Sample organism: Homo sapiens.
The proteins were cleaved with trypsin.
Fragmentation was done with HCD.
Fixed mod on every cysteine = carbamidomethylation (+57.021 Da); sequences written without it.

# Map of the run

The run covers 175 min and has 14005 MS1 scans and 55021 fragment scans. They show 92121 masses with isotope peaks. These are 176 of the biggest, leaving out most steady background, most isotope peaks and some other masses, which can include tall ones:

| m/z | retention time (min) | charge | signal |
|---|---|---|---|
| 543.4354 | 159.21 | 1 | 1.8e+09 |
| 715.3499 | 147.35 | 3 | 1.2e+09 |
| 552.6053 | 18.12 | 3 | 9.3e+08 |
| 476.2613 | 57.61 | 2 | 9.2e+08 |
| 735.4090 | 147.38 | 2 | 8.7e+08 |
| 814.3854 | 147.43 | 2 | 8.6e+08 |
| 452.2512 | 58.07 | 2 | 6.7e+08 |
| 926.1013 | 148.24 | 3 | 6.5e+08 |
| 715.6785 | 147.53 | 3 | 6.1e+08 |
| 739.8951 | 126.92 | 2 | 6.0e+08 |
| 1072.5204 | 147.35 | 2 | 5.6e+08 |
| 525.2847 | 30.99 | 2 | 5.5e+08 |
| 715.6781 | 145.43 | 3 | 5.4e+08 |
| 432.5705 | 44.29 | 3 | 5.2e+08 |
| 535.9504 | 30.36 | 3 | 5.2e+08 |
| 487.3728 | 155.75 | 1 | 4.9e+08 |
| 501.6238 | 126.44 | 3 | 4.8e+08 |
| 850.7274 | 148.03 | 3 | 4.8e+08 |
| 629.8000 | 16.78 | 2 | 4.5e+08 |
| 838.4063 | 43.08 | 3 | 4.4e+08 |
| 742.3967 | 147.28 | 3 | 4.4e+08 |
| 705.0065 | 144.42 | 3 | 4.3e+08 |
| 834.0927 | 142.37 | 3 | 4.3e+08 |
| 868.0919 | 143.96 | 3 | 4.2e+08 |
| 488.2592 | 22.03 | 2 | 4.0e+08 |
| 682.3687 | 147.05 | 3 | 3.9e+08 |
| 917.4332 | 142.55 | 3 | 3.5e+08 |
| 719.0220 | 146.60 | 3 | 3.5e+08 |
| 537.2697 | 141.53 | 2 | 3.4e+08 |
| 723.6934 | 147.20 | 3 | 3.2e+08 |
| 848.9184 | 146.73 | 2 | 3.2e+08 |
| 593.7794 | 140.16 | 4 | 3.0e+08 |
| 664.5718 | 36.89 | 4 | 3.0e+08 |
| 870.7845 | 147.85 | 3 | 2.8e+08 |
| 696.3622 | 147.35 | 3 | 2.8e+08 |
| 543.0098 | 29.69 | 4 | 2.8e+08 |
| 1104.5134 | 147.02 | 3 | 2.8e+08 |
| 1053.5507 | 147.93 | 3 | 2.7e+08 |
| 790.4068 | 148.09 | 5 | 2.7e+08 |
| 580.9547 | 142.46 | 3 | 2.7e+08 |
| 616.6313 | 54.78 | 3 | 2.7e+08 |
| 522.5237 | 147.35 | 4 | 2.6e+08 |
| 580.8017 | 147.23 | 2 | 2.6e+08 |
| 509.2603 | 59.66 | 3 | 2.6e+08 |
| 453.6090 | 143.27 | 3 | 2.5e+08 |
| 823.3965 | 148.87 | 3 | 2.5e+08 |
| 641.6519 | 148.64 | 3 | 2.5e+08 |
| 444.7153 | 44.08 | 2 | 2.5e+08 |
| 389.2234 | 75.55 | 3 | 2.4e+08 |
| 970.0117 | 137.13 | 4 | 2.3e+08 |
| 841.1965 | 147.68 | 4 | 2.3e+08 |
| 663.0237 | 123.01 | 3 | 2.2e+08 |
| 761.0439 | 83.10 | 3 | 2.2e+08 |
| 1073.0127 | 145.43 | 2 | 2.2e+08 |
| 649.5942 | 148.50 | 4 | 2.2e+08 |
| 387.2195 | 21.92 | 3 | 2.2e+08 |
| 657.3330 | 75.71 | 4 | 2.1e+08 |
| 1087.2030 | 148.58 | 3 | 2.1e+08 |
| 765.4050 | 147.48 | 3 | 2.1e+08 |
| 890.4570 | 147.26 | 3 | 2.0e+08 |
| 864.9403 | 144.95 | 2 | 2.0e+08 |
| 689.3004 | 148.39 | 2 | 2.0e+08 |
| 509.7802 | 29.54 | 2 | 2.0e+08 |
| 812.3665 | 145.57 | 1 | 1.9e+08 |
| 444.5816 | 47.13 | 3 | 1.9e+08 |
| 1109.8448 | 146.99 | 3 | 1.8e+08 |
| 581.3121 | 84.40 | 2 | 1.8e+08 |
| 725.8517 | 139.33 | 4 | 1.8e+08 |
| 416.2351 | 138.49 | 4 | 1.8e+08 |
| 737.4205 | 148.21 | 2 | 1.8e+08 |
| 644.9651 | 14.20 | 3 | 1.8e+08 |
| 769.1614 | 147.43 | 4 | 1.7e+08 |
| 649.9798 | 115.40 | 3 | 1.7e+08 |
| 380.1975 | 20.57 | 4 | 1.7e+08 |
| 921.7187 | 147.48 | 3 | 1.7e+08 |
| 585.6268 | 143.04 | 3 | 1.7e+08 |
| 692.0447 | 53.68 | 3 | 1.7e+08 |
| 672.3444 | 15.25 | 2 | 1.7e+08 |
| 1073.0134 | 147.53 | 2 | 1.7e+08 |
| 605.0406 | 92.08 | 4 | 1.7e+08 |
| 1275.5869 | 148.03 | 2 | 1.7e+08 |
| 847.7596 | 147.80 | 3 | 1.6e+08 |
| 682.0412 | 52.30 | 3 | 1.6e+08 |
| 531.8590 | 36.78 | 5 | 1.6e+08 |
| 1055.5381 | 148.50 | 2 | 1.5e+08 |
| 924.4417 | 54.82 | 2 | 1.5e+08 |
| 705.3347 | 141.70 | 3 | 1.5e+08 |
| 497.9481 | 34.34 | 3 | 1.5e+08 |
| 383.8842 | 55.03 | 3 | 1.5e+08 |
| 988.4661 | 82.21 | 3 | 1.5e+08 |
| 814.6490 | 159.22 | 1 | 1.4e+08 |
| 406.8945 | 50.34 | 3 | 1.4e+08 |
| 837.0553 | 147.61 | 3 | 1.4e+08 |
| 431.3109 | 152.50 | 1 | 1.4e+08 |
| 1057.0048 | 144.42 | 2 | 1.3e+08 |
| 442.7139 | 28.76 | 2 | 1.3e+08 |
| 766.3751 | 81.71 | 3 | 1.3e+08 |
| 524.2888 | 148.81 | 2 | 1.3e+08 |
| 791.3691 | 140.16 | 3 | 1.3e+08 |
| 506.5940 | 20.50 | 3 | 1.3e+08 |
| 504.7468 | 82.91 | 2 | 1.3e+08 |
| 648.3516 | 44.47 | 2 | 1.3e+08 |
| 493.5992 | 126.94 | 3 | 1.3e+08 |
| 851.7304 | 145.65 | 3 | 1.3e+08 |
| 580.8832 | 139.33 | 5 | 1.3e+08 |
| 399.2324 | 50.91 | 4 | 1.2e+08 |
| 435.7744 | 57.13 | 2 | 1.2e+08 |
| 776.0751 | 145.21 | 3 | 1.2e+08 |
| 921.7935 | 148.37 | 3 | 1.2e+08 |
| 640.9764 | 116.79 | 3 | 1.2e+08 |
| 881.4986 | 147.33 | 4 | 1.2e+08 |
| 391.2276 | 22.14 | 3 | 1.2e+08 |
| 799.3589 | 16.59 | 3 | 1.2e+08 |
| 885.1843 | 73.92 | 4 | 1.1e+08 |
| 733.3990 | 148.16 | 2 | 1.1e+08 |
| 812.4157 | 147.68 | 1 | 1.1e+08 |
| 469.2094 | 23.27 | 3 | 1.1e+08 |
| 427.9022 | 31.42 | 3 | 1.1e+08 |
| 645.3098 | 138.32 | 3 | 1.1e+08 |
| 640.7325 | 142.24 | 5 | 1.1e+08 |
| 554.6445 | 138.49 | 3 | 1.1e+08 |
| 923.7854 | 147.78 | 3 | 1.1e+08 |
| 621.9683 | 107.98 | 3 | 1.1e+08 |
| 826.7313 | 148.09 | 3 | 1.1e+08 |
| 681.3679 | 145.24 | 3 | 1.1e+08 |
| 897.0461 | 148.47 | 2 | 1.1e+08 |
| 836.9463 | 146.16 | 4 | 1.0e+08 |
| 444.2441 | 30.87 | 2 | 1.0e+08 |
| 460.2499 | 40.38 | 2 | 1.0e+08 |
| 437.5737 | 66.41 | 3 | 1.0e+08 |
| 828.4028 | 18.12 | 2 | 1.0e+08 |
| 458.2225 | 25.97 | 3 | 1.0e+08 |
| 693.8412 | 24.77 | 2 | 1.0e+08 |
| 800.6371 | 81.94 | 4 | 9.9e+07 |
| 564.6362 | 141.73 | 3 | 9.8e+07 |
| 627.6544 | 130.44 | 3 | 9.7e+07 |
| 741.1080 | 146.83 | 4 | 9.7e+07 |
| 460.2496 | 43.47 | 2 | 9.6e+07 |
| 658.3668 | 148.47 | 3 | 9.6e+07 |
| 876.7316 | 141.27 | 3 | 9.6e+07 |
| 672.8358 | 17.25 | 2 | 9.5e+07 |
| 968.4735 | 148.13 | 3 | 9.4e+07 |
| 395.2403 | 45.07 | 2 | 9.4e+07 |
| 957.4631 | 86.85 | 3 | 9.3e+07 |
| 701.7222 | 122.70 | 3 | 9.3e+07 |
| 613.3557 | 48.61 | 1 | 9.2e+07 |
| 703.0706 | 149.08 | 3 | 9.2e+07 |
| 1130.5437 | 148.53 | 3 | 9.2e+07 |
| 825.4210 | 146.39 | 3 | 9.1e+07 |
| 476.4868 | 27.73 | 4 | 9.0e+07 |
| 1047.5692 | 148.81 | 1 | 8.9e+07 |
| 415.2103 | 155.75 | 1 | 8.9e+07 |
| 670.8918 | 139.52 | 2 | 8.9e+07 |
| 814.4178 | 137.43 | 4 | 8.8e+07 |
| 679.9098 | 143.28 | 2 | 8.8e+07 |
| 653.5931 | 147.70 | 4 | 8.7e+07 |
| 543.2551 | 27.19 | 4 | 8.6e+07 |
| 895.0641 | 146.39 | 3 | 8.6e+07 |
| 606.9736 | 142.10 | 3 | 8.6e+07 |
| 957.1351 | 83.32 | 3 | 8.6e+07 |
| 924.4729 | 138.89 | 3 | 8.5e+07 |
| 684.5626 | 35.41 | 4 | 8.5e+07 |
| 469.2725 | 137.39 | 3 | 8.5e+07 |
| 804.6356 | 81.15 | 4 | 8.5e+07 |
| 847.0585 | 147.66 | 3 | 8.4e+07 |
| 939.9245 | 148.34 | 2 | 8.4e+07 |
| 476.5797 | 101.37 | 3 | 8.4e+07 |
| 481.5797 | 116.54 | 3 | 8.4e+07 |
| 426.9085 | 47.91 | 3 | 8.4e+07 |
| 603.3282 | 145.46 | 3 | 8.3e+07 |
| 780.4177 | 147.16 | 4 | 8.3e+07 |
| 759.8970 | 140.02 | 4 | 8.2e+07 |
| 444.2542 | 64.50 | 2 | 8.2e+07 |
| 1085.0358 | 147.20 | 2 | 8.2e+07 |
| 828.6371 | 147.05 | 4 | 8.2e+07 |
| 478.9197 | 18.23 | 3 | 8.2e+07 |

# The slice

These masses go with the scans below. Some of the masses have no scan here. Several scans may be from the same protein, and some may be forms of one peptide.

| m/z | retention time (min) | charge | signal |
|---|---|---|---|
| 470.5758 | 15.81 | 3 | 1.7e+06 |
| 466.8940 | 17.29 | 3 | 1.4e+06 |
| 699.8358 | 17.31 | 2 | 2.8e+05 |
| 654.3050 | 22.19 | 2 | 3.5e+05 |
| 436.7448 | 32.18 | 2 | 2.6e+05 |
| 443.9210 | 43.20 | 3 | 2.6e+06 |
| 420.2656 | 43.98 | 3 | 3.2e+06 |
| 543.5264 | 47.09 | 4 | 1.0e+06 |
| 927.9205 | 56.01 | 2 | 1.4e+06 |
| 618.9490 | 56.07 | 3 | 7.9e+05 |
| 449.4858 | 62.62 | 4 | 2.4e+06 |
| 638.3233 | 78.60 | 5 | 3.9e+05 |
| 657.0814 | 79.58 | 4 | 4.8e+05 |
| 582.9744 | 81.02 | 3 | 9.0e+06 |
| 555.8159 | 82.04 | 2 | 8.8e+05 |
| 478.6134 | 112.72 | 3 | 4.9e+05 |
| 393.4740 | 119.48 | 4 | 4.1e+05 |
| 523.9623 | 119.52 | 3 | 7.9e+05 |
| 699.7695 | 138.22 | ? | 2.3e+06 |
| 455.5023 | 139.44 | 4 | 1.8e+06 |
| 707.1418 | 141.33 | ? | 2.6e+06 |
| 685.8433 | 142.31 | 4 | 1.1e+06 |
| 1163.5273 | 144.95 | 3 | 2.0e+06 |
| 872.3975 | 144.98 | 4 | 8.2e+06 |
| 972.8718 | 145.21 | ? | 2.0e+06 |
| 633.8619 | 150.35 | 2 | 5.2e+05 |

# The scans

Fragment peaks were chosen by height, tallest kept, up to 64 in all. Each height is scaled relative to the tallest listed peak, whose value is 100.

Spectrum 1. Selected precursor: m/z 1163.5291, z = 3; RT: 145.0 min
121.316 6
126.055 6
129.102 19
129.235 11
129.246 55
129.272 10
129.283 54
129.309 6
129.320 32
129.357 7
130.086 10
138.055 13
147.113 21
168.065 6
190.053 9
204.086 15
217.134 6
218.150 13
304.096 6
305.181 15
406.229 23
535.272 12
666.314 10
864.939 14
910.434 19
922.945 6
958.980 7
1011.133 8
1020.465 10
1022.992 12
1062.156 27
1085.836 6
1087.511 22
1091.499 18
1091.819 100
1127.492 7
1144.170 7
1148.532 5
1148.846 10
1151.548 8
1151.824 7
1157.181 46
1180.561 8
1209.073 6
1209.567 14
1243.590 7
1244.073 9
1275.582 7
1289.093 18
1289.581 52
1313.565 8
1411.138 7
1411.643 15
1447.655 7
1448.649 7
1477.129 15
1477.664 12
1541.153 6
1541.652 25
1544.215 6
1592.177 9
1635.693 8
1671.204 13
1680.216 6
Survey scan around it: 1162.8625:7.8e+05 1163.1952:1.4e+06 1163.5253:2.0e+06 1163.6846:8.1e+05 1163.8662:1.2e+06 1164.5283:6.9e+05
Proposed peptides:
1. VDLESEREVSSSEGRALAEEWGCPFMETSAK picked at isotope +2, fairly high, 90%
From: Ras-related protein Rap-2a (RAP2A, P10114)
What each peak is: 1157.181 parent-NH3 3+, 406.229 y4, 1087.511 b20 2+, 147.113 y1, 129.102 y1-H2O, 910.434 y8, 1289.093 b23 2+, 1091.499 y29 3+, 305.181 y3, 1411.643 b25 2+ isotope, 1209.567 b22 2+ isotope, 218.150 y2, 535.272 y5, 1022.992 b19 2+, 130.086 y1-NH3, 1020.465 y18 2+, 666.314 y6, 1180.561 b21 2+, 1313.565 y11, 1448.649 b13 isotope, 1411.138 b25 2+, 1447.655 b13, 1127.492 y10, 1209.073 b22 2+, 922.945 b17 2+

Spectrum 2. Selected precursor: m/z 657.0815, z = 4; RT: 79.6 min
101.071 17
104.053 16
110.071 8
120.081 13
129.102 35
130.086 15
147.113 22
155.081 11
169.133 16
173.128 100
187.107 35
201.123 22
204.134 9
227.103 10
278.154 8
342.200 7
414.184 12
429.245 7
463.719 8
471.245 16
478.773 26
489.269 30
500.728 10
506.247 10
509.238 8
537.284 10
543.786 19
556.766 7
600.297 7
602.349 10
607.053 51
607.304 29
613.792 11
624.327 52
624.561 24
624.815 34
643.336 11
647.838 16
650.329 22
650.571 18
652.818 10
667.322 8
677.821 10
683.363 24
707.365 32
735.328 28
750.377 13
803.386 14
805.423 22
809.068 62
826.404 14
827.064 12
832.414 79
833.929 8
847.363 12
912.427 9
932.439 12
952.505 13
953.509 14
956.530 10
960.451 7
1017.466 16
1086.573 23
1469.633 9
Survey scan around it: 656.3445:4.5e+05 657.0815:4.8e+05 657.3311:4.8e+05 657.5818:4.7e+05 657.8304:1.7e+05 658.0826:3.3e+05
Proposed peptides:
1. TVPERFHCVGGSVQDPEKIPSTGK, fairly high, 90%
From: Neuroendocrine convertase 2 (PCSK2, P16519)
What each peak is: 173.128 a2, 809.068 y22 3+, 607.053 y22 4+, 187.107 y2-NH3, 129.102 y1-H2O, 489.269 y5, 607.304 y22 4+ isotope, 478.773 y9 2+, 201.123 b2, 147.113 y1, 101.071 imm. Q, 130.086 y1-NH3, 120.081 imm. F, 827.064 b23 3+, 602.349 y6, 956.530 y9, 652.818 parent-NH3 4+, 204.134 y2, 110.071 imm. H

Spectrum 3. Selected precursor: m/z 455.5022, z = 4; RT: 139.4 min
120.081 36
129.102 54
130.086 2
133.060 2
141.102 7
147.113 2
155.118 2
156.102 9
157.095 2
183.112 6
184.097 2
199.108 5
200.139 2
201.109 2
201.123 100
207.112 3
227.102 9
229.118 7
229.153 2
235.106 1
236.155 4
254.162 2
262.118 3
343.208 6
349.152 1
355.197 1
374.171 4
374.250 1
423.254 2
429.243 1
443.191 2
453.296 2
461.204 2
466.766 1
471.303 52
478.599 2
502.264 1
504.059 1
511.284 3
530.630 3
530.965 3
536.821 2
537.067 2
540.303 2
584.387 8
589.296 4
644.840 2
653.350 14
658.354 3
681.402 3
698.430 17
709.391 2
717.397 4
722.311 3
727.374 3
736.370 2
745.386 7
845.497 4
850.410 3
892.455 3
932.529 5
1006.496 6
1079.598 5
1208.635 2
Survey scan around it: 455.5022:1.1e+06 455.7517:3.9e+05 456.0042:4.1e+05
Proposed peptides:
1. DIGVKPEFSFNIPRAK picked at isotope +1, high, 99%
From: Ankyrin repeat domain-containing protein 27 (ANKRD27, Q96NW4)
What each peak is: 201.123 a2, 129.102 y1-H2O, 471.303 y4, 120.081 imm. F, 698.430 y6, 653.350 y11 2+, 227.102 int PE, 584.387 y5, 229.118 b2, 1079.598 y9, 199.108 int PE-CO, 932.529 y8, 717.397 y12 2+, 845.497 y7, 236.155 y4 2+, 374.171 int PEF, 530.965 y14 3+ isotope, 262.118 int FN, 681.402 y6-NH3, 530.630 y14 3+, 207.112 int FS-CO, 722.311 int PEFSFN, 254.162 int PR, 200.139 y2-H2O, 540.303 y9 2+, 157.095 int GV, 478.599 y12 3+, 1208.635 y10, 147.113 y1, 130.086 y1-NH3, 423.254 y7 2+, 461.204 int PEFS, 644.840 y11-NH3 2+, 453.296 y4-H2O, 235.106 int FS, 466.766 y8 2+, 349.152 int SFN, 374.250 y3, 355.197 int KPE, 502.264 int KPEF

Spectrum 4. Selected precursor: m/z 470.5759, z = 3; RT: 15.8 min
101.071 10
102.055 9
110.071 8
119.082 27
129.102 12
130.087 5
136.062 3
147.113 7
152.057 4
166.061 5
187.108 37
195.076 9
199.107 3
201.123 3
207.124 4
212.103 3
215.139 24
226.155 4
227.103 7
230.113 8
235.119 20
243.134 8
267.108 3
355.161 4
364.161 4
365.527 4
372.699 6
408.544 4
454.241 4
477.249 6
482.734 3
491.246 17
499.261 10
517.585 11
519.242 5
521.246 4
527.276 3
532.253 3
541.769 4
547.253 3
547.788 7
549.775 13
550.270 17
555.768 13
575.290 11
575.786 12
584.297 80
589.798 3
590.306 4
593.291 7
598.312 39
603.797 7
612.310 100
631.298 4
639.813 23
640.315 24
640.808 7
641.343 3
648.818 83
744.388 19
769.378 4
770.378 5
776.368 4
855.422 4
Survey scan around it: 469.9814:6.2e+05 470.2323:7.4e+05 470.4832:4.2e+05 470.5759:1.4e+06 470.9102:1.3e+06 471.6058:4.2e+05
Proposed peptides:
1. LENRQEARPEPA, high, 99%
From: Double-stranded RNA-specific adenosine deaminase (ADAR, P55265)
What each peak is: 612.310 b10 2+, 648.818 y11 2+, 584.297 y10 2+, 187.108 y2, 640.315 y11-H2O 2+ isotope, 215.139 a2, 639.813 y11-H2O 2+, 575.786 y10-NH3 2+, 575.290 y10-H2O 2+, 499.261 b8 2+, 101.071 imm. Q, 102.055 imm. E, 243.134 b2, 547.788 b9 2+, 603.797 b10-NH3 2+, 227.103 int PE, 770.378 b6, 454.241 int EARP, 769.378 y7, 199.107 int PE-CO, 641.343 b5, 527.276 y9 2+

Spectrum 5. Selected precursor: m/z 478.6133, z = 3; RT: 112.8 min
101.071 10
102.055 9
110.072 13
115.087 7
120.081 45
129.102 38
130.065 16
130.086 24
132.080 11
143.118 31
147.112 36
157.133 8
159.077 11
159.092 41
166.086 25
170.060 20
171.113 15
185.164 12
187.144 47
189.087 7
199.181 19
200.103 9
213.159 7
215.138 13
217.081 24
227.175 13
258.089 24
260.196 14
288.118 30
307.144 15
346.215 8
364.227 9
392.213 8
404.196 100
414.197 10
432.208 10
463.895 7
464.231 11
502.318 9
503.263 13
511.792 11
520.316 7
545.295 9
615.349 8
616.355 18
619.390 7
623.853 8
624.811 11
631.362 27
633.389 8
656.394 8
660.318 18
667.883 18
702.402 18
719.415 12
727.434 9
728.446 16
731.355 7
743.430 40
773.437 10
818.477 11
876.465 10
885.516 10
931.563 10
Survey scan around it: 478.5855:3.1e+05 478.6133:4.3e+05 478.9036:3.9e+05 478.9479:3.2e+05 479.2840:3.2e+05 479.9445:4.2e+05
Proposed peptides:
1. VAQIHGIVLVPCK, high, 99%
From: Ankyrin repeat domain-containing protein 27 (ANKRD27, Q96NW4)
What each peak is: 404.196 y3, 129.102 y1-H2O, 147.112 y1, 143.118 a2, 130.086 y1-NH3, 616.355 y5, 667.883 y12 2+, 702.402 b7-NH3, 171.113 b2, 307.144 y2, 503.263 y4, 110.072 imm. H, 719.415 b7, 511.792 y9 2+, 818.477 b8, 101.071 imm. Q, 931.563 b9, 885.516 y8, 623.853 y11-NH3 2+
Another precursor seems to contribute: KDSTLDAAEEIIK, charge 3, m/z 478.26; its peaks: 260.196 y2, 432.208 b4, 545.295 b5, 631.362 y5, 660.318 b6, 731.355 b7, 773.437 y7

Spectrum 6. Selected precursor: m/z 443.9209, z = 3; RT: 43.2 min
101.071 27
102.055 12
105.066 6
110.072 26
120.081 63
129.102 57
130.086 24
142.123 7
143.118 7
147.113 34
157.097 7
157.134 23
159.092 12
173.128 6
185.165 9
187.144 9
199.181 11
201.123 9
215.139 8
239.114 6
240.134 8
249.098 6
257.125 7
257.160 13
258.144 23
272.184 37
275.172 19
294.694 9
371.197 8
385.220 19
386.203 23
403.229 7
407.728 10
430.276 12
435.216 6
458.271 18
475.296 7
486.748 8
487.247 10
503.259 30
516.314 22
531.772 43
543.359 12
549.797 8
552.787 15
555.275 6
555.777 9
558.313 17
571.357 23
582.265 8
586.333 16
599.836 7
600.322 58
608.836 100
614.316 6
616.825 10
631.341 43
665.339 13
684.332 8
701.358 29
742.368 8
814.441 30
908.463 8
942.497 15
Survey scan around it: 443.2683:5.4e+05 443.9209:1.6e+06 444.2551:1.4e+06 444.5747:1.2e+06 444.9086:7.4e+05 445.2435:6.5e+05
Proposed peptides:
1. ITRSLQDLQQK, high, 99%
From: Ankyrin repeat domain-containing protein 27 (ANKRD27, Q96NW4)
What each peak is: 608.836 y10 2+, 600.322 y10-NH3 2+, 129.102 y1-H2O, 631.341 y5, 147.113 y1, 814.441 b7, 101.071 imm. Q, 130.086 y1-NH3, 386.203 y3-NH3, 258.144 y2-NH3, 571.357 b5, 516.314 y4, 385.220 y3-H2O, 275.172 y2, 458.271 b4, 558.313 y9 2+, 942.497 y8-NH3, 257.160 y2-H2O, 430.276 a4, 543.359 a5, 407.728 b7 2+, 187.144 a2, 201.123 int SL, 549.797 y9-NH3 2+, 742.368 y6-NH3, 371.197 y6-H2O 2+, 215.139 b2, 257.125 int QQ, 403.229 y3, 599.836 y10-H2O 2+, 614.316 y5-NH3, 173.128 int SL-CO

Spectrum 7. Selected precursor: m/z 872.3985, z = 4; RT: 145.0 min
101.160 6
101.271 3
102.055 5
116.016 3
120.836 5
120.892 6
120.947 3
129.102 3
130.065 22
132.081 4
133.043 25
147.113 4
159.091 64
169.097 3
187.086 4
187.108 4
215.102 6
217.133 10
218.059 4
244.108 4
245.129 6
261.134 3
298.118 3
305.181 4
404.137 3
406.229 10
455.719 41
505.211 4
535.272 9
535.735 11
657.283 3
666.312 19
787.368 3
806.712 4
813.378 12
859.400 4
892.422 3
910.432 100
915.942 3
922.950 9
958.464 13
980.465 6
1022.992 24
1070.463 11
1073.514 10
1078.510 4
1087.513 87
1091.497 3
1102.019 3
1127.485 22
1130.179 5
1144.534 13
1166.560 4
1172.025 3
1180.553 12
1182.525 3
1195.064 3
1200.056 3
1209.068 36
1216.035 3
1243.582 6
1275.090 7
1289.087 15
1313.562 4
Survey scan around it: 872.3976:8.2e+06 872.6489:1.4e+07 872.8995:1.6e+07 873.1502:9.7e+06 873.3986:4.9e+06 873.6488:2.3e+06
Proposed peptides:
1. VDLESEREVSSSEGRALAEEWGCPFMETSAK, high, 99%
From: Ras-related protein Rap-2a (RAP2A, P10114)
What each peak is: 910.432 y8, 1087.513 b20 2+, 159.091 imm. W, 455.719 y8 2+, 1209.068 b22 2+, 133.043 imm. C(cam), 1022.992 b19 2+, 1127.485 y10, 666.312 y6, 1289.087 b23 2+, 813.378 y7, 1180.553 b21 2+, 1070.463 y9, 535.735 y9 2+, 406.229 y4, 217.133 int PF-CO, 922.950 b17 2+, 535.272 y5, 215.102 b2, 245.129 int PF, 102.055 imm. E, 244.108 int WG, 1078.510 b20-H2O 2+, 305.181 y3, 218.059 int GC, 147.113 y1, 505.211 int PFME, 187.108 a2, 1313.562 y11, 129.102 y1-H2O, 404.137 int WGC, 1200.056 b22-H2O 2+, 657.283 y11 2+, 1091.497 y29 3+, 892.422 y8-H2O, 787.368 b21 3+, 1172.025 y21 2+

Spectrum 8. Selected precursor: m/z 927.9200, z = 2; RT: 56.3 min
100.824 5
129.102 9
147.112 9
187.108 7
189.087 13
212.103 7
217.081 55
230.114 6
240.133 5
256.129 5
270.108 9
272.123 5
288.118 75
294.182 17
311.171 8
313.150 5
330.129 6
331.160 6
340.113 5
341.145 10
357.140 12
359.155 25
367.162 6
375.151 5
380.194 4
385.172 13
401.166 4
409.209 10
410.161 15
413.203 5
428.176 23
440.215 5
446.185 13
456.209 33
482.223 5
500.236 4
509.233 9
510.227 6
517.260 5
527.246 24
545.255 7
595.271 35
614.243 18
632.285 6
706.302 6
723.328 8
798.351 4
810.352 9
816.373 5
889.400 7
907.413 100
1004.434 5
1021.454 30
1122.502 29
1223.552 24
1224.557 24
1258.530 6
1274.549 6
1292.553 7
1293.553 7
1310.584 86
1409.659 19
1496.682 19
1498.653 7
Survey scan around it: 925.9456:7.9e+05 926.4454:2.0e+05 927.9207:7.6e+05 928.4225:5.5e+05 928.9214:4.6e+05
Proposed peptides:
1. EGTFRNENSPEMCRK, fairly high, 85%
From: Tumor necrosis factor receptor superfamily member 10C (TNFRSF10C, O14798)
What each peak is: 907.413 y7, 288.118 b3, 1021.454 y8, 428.176 int ENSP, 147.112 y1, 270.108 b3-H2O, 129.102 y1-H2O, 723.328 y5, 889.400 y7-H2O, 706.302 y5-NH3, 1004.434 y8-NH3

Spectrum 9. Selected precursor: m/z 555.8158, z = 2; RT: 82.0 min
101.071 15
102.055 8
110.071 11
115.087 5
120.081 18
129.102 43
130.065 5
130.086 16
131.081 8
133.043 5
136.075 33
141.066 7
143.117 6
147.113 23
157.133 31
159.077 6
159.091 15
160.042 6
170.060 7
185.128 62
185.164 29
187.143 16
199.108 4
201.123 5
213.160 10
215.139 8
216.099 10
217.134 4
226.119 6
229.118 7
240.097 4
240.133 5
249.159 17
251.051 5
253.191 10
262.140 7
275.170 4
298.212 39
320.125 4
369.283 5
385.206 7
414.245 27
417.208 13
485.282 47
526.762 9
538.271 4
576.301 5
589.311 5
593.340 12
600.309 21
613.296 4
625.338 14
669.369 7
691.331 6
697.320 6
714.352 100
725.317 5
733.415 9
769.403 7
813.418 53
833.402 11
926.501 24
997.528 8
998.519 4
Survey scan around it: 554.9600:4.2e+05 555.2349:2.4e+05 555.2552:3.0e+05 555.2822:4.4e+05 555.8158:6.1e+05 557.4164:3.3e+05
Proposed peptides:
1. LALVNDAPRAA, high, 99%
From: Rap guanine nucleotide exchange factor 4 (RAPGEF4, Q8WZA2) (or a close relative)
What each peak is: 714.352 y7, 185.128 b2, 813.418 y8, 485.282 y5, 298.212 b3, 157.133 a2, 185.164 int LV-CO, 414.245 y4, 926.501 y9, 600.309 y6, 213.160 int LV, 697.320 y7-NH3

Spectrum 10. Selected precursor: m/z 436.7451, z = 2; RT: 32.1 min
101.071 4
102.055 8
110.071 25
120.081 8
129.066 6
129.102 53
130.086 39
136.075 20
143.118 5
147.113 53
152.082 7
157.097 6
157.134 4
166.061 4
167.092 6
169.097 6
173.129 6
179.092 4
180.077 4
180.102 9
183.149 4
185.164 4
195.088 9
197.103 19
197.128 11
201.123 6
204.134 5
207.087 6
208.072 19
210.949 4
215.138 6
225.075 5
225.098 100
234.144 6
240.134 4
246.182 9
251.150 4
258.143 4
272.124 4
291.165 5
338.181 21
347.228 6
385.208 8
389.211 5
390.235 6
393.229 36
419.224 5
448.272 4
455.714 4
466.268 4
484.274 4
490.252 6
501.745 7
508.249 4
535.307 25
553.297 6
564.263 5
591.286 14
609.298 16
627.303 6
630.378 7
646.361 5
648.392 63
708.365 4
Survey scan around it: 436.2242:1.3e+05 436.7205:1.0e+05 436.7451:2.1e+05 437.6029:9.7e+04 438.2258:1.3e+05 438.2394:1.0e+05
Proposed peptides:
1. SHLSTTVK, high, 99%
From: Rap guanine nucleotide exchange factor 4 (RAPGEF4, Q8WZA2)
What each peak is: 225.098 b2, 648.392 y6, 147.113 y1, 129.102 y1-H2O, 130.086 y1-NH3, 393.229 y7 2+, 110.071 imm. H, 535.307 y5, 338.181 b3, 197.103 a2, 609.298 b6-H2O, 246.182 y2, 630.378 y6-H2O, 173.129 int LS-CO, 627.303 b6, 201.123 int LS, 347.228 y3, 207.087 b2-H2O, 508.249 b5-H2O, 708.365 b7-H2O, 448.272 y4, 251.150 int HL

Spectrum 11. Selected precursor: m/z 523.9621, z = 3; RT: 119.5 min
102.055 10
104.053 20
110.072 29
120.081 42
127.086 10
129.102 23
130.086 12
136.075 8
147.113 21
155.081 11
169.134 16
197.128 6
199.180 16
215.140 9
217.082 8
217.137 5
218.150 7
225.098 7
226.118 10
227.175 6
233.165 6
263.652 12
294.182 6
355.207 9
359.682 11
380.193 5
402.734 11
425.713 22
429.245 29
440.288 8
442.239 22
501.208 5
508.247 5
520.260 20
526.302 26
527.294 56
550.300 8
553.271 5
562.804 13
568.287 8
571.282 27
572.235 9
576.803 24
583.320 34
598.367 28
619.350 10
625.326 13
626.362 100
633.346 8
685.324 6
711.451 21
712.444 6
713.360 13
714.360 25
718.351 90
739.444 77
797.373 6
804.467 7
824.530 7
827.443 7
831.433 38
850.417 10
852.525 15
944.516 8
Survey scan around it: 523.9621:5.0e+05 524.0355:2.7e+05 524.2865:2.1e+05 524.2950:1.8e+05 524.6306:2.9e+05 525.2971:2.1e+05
Proposed peptides:
1. RELAGVLIFESHAK, high, 99%
From: Rap guanine nucleotide exchange factor 4 (RAPGEF4, Q8WZA2)
What each peak is: 626.362 b6, 718.351 y6, 739.444 b7, 527.294 b5, 120.081 imm. F, 831.433 y7, 110.072 imm. H, 598.367 a6, 571.282 y5, 129.102 y1-H2O, 442.239 y4, 147.113 y1, 711.451 a7, 199.180 int LI-CO, 852.525 b8, 130.086 y1-NH3, 359.682 y6 2+, 102.055 imm. E, 355.207 y3, 944.516 y8, 217.082 int ES, 225.098 int SH, 218.150 y2, 824.530 a8, 227.175 int LI, 501.208 int FESH, 553.271 y5-H2O

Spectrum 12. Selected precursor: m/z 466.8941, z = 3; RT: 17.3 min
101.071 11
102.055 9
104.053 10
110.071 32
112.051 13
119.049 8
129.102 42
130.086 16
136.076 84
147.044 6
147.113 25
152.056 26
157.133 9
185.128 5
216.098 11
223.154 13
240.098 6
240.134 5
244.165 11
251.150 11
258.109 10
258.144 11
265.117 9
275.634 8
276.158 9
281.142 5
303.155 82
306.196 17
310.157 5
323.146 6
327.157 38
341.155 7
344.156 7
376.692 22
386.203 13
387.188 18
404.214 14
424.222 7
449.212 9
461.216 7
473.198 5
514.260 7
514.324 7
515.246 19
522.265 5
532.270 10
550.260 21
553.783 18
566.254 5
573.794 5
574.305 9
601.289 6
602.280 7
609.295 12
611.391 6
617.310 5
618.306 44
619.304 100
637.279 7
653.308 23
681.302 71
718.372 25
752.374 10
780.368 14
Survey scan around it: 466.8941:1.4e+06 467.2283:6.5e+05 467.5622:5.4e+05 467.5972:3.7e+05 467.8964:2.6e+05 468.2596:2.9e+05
Proposed peptides:
1. YERTMVSQQEK, high, 99%
From: ATP-binding cassette sub-family D member 3 (ABCD3, P28288)
What each peak is: 619.304 y5, 136.076 imm. Y, 681.302 b5, 618.306 y10 2+, 129.102 y1-H2O, 147.113 y1, 718.372 y6, 653.308 a5, 550.260 b4, 515.246 y4-NH3, 553.783 y9 2+, 387.188 y3-NH3, 130.086 y1-NH3, 404.214 y3, 780.368 b6, 386.203 y3-H2O, 609.295 y10-H2O 2+, 258.144 y2-H2O, 101.071 imm. Q, 216.098 int SQ, 258.109 int QE, 104.053 imm. M, 532.270 y4, 752.374 a6, 102.055 imm. E, 449.212 b3, 276.158 y2, 265.117 a2, 275.634 b4 2+, 341.155 b5 2+, 461.216 parent-NH3 3+, 602.280 y5-NH3, 514.260 y4-H2O, 344.156 int SQQ, 240.098 int QE-H2O, 601.289 y5-H2O, 473.198 int SQQE, 310.157 y5 2+, 522.265 a4

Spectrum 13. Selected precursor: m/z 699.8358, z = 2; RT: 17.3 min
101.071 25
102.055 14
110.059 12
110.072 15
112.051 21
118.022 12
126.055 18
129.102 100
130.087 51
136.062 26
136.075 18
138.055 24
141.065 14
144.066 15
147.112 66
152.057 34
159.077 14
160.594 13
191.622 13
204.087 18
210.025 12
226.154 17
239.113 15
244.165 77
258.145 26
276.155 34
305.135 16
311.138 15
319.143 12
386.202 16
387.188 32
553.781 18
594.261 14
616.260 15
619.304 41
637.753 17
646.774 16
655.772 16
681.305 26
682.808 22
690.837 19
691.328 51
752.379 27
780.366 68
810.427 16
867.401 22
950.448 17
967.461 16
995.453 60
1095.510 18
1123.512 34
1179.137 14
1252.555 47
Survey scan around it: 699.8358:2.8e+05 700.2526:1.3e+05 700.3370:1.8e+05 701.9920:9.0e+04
Same neutral mass as scan 12, at another charge and at about the same time. Recurring here: that scan's b5, b6, y1, y2, y5 and y9 2+.
Proposed peptides:
1. YERTMVSQQEK, high, 99%
From: ATP-binding cassette sub-family D member 3 (ABCD3, P28288)
What each peak is: 129.102 y1-H2O, 780.366 b6, 147.112 y1, 995.453 b8, 691.328 parent-NH3 2+, 130.087 y1-NH3, 1252.555 b10, 619.304 y5, 276.155 y2, 1123.512 b9, 387.188 y3-NH3, 258.145 y2-H2O, 681.305 b5, 101.071 imm. Q, 867.401 b7, 690.837 parent-H2O 2+, 136.075 imm. Y, 553.781 y9 2+, 950.448 y8, 967.461 a8, 386.202 y3-H2O, 102.055 imm. E

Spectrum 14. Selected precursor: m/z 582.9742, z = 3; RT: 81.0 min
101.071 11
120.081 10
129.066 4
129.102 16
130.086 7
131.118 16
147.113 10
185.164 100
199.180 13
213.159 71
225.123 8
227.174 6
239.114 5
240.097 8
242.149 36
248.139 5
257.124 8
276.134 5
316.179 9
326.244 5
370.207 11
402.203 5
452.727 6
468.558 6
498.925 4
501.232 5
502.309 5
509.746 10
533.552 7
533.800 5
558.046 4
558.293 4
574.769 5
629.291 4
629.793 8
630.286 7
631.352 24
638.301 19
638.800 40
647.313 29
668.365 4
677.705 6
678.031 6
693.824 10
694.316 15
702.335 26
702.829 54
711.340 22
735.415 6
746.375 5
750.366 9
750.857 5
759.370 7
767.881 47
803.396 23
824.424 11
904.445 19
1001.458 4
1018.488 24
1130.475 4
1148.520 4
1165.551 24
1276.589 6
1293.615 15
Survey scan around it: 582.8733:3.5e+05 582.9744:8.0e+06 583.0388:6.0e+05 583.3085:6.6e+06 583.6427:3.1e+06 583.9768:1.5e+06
Proposed peptides:
1. VLLQQFNTGDERAQK, high, 99%
From: Rap guanine nucleotide exchange factor 4 (RAPGEF4, Q8WZA2)
What each peak is: 185.164 a2, 213.159 b2, 702.829 y12-NH3 2+, 767.881 y13 2+, 638.800 y11-NH3 2+, 242.149 int LQ, 647.313 y11 2+, 702.335 y12-H2O 2+, 631.352 y5, 1165.551 y10, 1018.488 y9, 803.396 y7, 711.340 y12 2+, 904.445 y8, 638.301 y11-H2O 2+, 129.102 y1-H2O, 1293.615 y11, 199.180 int LL-CO, 101.071 imm. Q, 370.207 int LQQ, 824.424 y14 2+, 509.746 y9 2+, 120.081 imm. F, 147.113 y1, 316.179 y5 2+, 257.124 int QQ, 130.086 y1-NH3, 759.370 y13-NH3 2+, 452.727 y8 2+, 227.174 int LL, 1276.589 y11-NH3, 326.244 b3, 746.375 y6, 502.309 y4, 248.139 int QF-CO, 276.134 int QF, 574.769 y10-NH3 2+, 501.232 y9-NH3 2+, 402.203 y7 2+, 1148.520 y10-NH3, 1001.458 y9-NH3

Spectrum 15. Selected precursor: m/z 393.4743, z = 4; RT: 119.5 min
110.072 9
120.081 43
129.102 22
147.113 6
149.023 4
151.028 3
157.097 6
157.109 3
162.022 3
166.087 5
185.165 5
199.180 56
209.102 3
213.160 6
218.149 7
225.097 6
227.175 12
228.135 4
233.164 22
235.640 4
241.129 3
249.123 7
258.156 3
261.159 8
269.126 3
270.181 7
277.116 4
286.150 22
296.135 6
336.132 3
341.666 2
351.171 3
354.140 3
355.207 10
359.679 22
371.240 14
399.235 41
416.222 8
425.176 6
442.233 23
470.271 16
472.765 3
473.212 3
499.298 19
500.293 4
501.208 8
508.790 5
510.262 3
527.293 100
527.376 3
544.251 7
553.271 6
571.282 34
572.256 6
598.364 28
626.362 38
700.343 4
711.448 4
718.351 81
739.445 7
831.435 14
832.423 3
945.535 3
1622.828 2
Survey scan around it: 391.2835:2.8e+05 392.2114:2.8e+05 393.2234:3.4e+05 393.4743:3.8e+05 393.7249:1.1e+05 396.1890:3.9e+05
Proposed peptides:
1. RELAGVLIFESHAK picked at isotope +1, high, 99%
From: Rap guanine nucleotide exchange factor 4 (RAPGEF4, Q8WZA2)
What each peak is: 527.293 b5, 718.351 y6, 199.180 int LI-CO, 120.081 imm. F, 399.235 b3, 626.362 b6, 571.282 y5, 598.364 a6, 233.164 int IF-CO, 286.150 b2, 359.679 y6 2+, 129.102 y1-H2O, 499.298 a5, 470.271 b4, 831.435 y7, 371.240 a3, 227.175 int LI, 355.207 y3, 110.072 imm. H, 416.222 y7 2+, 261.159 int IF, 501.208 int FESH, 249.123 int FE-CO, 218.149 y2, 270.181 int GVL, 739.445 b7, 213.160 int VL, 225.097 int SH, 147.113 y1, 296.135 int SHA, 553.271 y5-H2O, 425.176 int ESHA, 157.097 int GV, 185.165 int VL-CO, 235.640 b4 2+, 228.135 int AGV, 711.448 a7, 700.343 y6-H2O, 277.116 int FE, 258.156 a2, 269.126 b2-NH3, 209.102 int HA, 354.140 int ESH, 510.262 b5-NH3, 472.765 y8 2+, 336.132 int ESH-H2O

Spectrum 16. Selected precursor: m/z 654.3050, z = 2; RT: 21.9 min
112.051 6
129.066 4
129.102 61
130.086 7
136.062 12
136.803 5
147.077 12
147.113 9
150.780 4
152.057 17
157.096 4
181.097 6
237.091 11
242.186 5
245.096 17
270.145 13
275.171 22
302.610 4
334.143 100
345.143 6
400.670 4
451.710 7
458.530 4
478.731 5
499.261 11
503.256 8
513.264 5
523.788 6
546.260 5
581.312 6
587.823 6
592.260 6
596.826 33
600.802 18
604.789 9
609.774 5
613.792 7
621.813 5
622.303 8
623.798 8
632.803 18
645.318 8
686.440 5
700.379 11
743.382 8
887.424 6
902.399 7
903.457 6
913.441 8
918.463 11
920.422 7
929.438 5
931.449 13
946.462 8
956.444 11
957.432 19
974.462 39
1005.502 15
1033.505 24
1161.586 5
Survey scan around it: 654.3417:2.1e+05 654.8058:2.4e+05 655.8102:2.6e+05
Proposed peptides: not identified

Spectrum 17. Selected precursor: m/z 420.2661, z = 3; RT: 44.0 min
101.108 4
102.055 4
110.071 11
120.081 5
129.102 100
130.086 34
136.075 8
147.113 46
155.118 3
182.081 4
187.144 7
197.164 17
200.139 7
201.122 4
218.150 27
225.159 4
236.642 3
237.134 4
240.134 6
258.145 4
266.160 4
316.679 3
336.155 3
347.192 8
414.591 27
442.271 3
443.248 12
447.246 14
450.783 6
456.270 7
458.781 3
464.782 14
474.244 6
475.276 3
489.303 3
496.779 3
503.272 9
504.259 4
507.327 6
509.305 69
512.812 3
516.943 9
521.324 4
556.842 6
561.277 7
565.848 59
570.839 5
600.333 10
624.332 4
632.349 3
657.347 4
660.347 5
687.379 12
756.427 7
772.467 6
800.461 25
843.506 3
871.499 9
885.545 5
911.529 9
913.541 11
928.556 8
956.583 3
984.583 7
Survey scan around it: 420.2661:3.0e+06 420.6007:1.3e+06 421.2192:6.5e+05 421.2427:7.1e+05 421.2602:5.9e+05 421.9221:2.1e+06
Proposed peptides:
1. KITGRLTSAIAK, high, 99%
From: Cullin-associated NEDD8-dissociated protein 1 (CAND1, Q86VP6)
What each peak is: 129.102 y1-H2O, 509.305 y10 2+, 565.848 y11 2+, 147.113 y1, 130.086 y1-NH3, 218.150 y2, 414.591 parent-NH3 3+, 464.782 b9 2+, 911.529 b9-NH3, 928.556 b9, 456.270 b9-NH3 2+, 200.139 y2-H2O, 556.842 b11 2+, 521.324 b10 2+, 225.159 b2-NH3, 201.122 y2-NH3, 101.108 a1, 458.781 y9 2+, 236.642 y5-NH3 2+, 512.812 b10-NH3 2+, 489.303 y5

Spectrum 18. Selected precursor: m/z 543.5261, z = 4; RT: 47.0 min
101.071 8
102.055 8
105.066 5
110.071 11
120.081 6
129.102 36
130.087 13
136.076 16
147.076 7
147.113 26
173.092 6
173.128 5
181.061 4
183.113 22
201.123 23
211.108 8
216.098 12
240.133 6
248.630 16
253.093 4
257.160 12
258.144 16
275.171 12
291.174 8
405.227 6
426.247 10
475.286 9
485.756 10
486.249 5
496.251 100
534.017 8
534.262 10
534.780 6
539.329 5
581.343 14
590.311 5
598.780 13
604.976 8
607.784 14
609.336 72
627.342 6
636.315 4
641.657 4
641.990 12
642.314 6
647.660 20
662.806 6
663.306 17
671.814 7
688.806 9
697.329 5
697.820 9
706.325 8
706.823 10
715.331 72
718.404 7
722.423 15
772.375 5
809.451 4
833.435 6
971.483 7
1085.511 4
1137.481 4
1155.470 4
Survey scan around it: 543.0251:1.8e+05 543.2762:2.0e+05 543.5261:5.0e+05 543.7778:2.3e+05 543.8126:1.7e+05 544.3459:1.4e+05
Proposed peptides:
1. EVERLLSQEDHDKDTVQK picked at isotope +2, high, 99%
From: Ankyrin repeat domain-containing protein 27 (ANKRD27, Q96NW4)
What each peak is: 496.251 b4-H2O, 609.336 b5-H2O, 715.331 y12 2+, 129.102 y1-H2O, 147.113 y1, 201.123 a2, 647.660 y16 3+, 663.306 y11-NH3 2+, 258.144 y2-NH3, 248.630 b4-H2O 2+, 722.423 b6-H2O, 607.784 y10 2+, 130.087 y1-NH3, 598.780 y10-H2O 2+, 216.098 int SQ, 275.171 y2, 257.160 y2-H2O, 110.071 imm. H, 706.823 y12-NH3 2+, 475.286 y4, 101.071 imm. Q, 706.325 y12-H2O 2+, 211.108 b2-H2O, 102.055 a1, 671.814 y11 2+, 718.404 y6, 833.435 y7, 662.806 y11-H2O 2+, 627.342 b5, 405.227 b7-H2O 2+, 590.311 y5, 1085.511 y9, 253.093 int DH, 809.451 b7-H2O

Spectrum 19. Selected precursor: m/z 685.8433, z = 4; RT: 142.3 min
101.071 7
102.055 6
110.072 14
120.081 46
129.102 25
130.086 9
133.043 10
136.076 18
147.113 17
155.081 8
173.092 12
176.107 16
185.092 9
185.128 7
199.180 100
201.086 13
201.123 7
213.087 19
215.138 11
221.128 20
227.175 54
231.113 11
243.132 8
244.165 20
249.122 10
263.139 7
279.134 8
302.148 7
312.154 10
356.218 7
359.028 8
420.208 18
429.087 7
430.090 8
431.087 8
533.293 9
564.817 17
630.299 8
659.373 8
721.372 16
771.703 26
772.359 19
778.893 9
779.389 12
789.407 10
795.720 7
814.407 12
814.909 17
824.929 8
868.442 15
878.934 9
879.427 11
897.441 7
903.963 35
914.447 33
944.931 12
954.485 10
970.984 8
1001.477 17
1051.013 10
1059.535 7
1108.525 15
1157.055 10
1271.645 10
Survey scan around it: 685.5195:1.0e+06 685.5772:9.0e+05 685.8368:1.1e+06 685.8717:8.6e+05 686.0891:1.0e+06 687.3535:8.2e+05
Proposed peptides:
1. LLEAPDVLCLRLSTEQCQAHEEK picked at isotope +1, fairly high, 90%
From: Ribosomal protein S6 kinase delta-1 (RPS6KC1, Q96S38)
What each peak is: 199.180 a2, 227.175 b2, 771.703 y19 3+, 129.102 y1-H2O, 1001.477 y16 2+, 147.113 y1, 1108.525 y18 2+, 110.072 imm. H, 944.931 y15 2+, 312.154 int PDV, 1051.013 y17 2+, 133.043 imm. C(cam), 1157.055 y19 2+, 130.086 y1-NH3, 630.299 y15 3+, 101.071 imm. Q, 356.218 b3, 102.055 imm. E

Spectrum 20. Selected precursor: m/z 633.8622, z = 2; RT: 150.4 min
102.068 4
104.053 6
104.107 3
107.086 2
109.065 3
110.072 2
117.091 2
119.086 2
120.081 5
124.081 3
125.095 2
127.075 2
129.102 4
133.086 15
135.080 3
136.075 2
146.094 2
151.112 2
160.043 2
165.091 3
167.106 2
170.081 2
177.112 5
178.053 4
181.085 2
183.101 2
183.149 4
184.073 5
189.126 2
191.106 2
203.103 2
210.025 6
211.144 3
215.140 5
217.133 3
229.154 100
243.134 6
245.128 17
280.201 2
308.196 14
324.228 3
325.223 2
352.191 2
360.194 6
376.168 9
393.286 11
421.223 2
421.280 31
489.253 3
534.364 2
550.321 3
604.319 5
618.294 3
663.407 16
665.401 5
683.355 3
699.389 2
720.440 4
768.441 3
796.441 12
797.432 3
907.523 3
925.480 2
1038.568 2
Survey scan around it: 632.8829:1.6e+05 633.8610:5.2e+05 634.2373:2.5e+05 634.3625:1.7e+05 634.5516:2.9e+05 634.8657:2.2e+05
Proposed peptides:
1. LEPPLIPFMPL, high, 99%
From: Rap guanine nucleotide exchange factor 4 (RAPGEF4, Q8WZA2)
What each peak is: 229.154 y2, 421.280 int PPLI, 245.128 int PF, 663.407 b6, 308.196 int PPL, 376.168 int PFM, 243.134 b2, 104.053 imm. M, 360.194 y3, 120.081 imm. F, 215.140 a2, 665.401 int PPLIPF, 604.319 y5, 211.144 y2-H2O, 907.523 b8, 324.228 int PLI, 550.321 b5, 217.133 int PF-CO, 489.253 y4-H2O, 1038.568 b9, 699.389 int PLIPFM

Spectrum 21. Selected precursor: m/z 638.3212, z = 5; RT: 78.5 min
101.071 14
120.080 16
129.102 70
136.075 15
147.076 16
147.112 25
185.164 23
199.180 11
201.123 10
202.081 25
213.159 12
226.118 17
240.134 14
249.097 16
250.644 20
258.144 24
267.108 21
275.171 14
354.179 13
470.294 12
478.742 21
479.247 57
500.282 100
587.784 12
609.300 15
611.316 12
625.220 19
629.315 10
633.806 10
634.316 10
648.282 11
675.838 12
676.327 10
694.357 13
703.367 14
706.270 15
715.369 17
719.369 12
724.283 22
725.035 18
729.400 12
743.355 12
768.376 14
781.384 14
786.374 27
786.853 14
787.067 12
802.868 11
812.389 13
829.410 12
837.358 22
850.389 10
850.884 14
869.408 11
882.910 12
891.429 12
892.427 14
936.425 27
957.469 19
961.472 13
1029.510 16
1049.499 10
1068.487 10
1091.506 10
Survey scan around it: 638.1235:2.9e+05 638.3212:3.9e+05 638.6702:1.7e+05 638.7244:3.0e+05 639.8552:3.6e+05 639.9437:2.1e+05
Proposed peptides:
1. EHDQDVLVLEKVPAGNRASNQGNSQPQQK picked at isotope +1, fairly high, 85%
From: Rap guanine nucleotide exchange factor 4 (RAPGEF4, Q8WZA2)
What each peak is: 500.282 y4, 129.102 y1-H2O, 936.425 b8, 147.112 y1, 202.081 int SN, 258.144 y2-NH3, 185.164 int VL-CO, 724.283 b6, 267.108 b2, 250.644 y4 2+, 625.220 b5, 725.035 b20 3+, 715.369 y6, 226.118 int QP, 249.097 b2-H2O, 706.270 b6-H2O, 275.171 y2, 101.071 imm. Q, 703.367 b12 2+, 812.389 y7-NH3, 354.179 int QPQ, 694.357 b12-H2O 2+, 829.410 y7, 882.910 y17-NH3 2+, 611.316 y5-NH3, 891.429 y17 2+, 213.159 int VL, 470.294 int VLEK, 869.408 y8-NH3

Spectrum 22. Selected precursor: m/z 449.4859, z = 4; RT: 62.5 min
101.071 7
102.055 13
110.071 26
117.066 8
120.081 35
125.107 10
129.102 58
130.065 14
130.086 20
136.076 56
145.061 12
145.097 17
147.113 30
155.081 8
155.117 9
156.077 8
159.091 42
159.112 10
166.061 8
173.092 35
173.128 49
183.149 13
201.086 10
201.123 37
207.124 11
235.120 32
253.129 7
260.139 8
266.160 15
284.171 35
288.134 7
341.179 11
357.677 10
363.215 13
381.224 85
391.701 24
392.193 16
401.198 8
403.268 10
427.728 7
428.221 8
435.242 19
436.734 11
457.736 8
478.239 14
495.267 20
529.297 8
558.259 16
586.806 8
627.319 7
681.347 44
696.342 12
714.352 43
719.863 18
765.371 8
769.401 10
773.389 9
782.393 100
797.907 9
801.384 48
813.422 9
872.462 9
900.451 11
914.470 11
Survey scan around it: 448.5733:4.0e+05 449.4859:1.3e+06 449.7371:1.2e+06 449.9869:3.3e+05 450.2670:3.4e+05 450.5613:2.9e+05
Proposed peptides:
1. LSGVERANSVTWNPHK, high, 99%
From: Glutamate decarboxylase 2 (GAD2, Q05329)
What each peak is: 782.393 y6, 381.224 y3, 129.102 y1-H2O, 173.128 a2, 681.347 y5, 159.091 imm. W, 201.123 b2, 284.171 y2, 235.120 int PH, 147.113 y1, 110.071 imm. H, 391.701 y6 2+, 495.267 y4, 130.086 y1-NH3, 719.863 y12 2+, 266.160 y2-H2O, 478.239 y4-NH3, 363.215 y3-H2O, 102.055 imm. E, 145.061 int SG, 341.179 y5 2+, 914.470 b9, 207.124 int PH-CO, 769.401 y13 2+, 797.907 y14 2+, 260.139 int TW-CO, 457.736 b9 2+, 765.371 y6-NH3, 117.066 int SG-CO, 288.134 int TW

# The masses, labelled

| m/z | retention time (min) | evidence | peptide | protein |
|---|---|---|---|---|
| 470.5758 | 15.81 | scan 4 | LENRQEARPEPA | ADAR |
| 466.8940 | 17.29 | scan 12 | YERTMVSQQEK | ABCD3 |
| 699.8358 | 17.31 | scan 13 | YERTMVSQQEK | ABCD3 |
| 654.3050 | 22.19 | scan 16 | unknown | - |
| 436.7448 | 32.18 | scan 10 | SHLSTTVK | RAPGEF4 |
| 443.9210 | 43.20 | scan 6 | ITRSLQDLQQK | ANKRD27 |
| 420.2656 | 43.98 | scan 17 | KITGRLTSAIAK | CAND1 |
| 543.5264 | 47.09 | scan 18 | EVERLLSQEDHDKDTVQK picked at isotope +2 | ANKRD27 |
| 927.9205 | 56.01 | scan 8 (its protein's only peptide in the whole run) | EGTFRNENSPEMCRK | TNFRSF10C (rests on one peptide) |
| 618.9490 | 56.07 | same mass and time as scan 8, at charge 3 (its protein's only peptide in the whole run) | EGTFRNENSPEMCRK | TNFRSF10C (rests on one peptide) |
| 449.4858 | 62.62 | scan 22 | LSGVERANSVTWNPHK | GAD2 |
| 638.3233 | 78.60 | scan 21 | EHDQDVLVLEKVPAGNRASNQGNSQPQQK picked at isotope +1 | RAPGEF4 |
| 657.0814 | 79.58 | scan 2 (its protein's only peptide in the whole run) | TVPERFHCVGGSVQDPEKIPSTGK | PCSK2 (rests on one peptide) |
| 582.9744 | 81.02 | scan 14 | VLLQQFNTGDERAQK | RAPGEF4 |
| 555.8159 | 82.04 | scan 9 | LALVNDAPRAA | RAPGEF4 (or a close relative) |
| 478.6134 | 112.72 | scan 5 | VAQIHGIVLVPCK | ANKRD27 |
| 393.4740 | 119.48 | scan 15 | RELAGVLIFESHAK picked at isotope +1 | RAPGEF4 |
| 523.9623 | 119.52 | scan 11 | RELAGVLIFESHAK | RAPGEF4 |
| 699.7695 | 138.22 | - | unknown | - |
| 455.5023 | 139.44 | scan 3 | DIGVKPEFSFNIPRAK picked at isotope +1 | ANKRD27 |
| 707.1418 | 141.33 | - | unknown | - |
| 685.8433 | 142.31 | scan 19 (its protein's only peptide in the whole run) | LLEAPDVLCLRLSTEQCQAHEEK picked at isotope +1 | RPS6KC1 (rests on one peptide) |
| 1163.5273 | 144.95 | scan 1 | VDLESEREVSSSEGRALAEEWGCPFMETSAK picked at isotope +2 | RAP2A |
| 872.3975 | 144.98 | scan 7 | VDLESEREVSSSEGRALAEEWGCPFMETSAK | RAP2A |
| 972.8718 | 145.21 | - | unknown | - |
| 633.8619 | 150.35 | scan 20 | LEPPLIPFMPL | RAPGEF4 |

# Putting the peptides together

- Scans 3, 5, 6 and 18: 4 peptides of Ankyrin repeat domain-containing protein 27 (ANKRD27, Q96NW4). These scans cover residues 28-40, 242-268 and 412-429 of its 1050 residues.
- Scans 9, 10, 11, 14, 15, 20 and 21: 6 peptides of Rap guanine nucleotide exchange factor 4 (RAPGEF4, Q8WZA2). These scans cover residues 358-379, 424-434, 469-497, 646-660 and 916-926 of its 1011 residues. 1 of the peptides could also come from a close relative.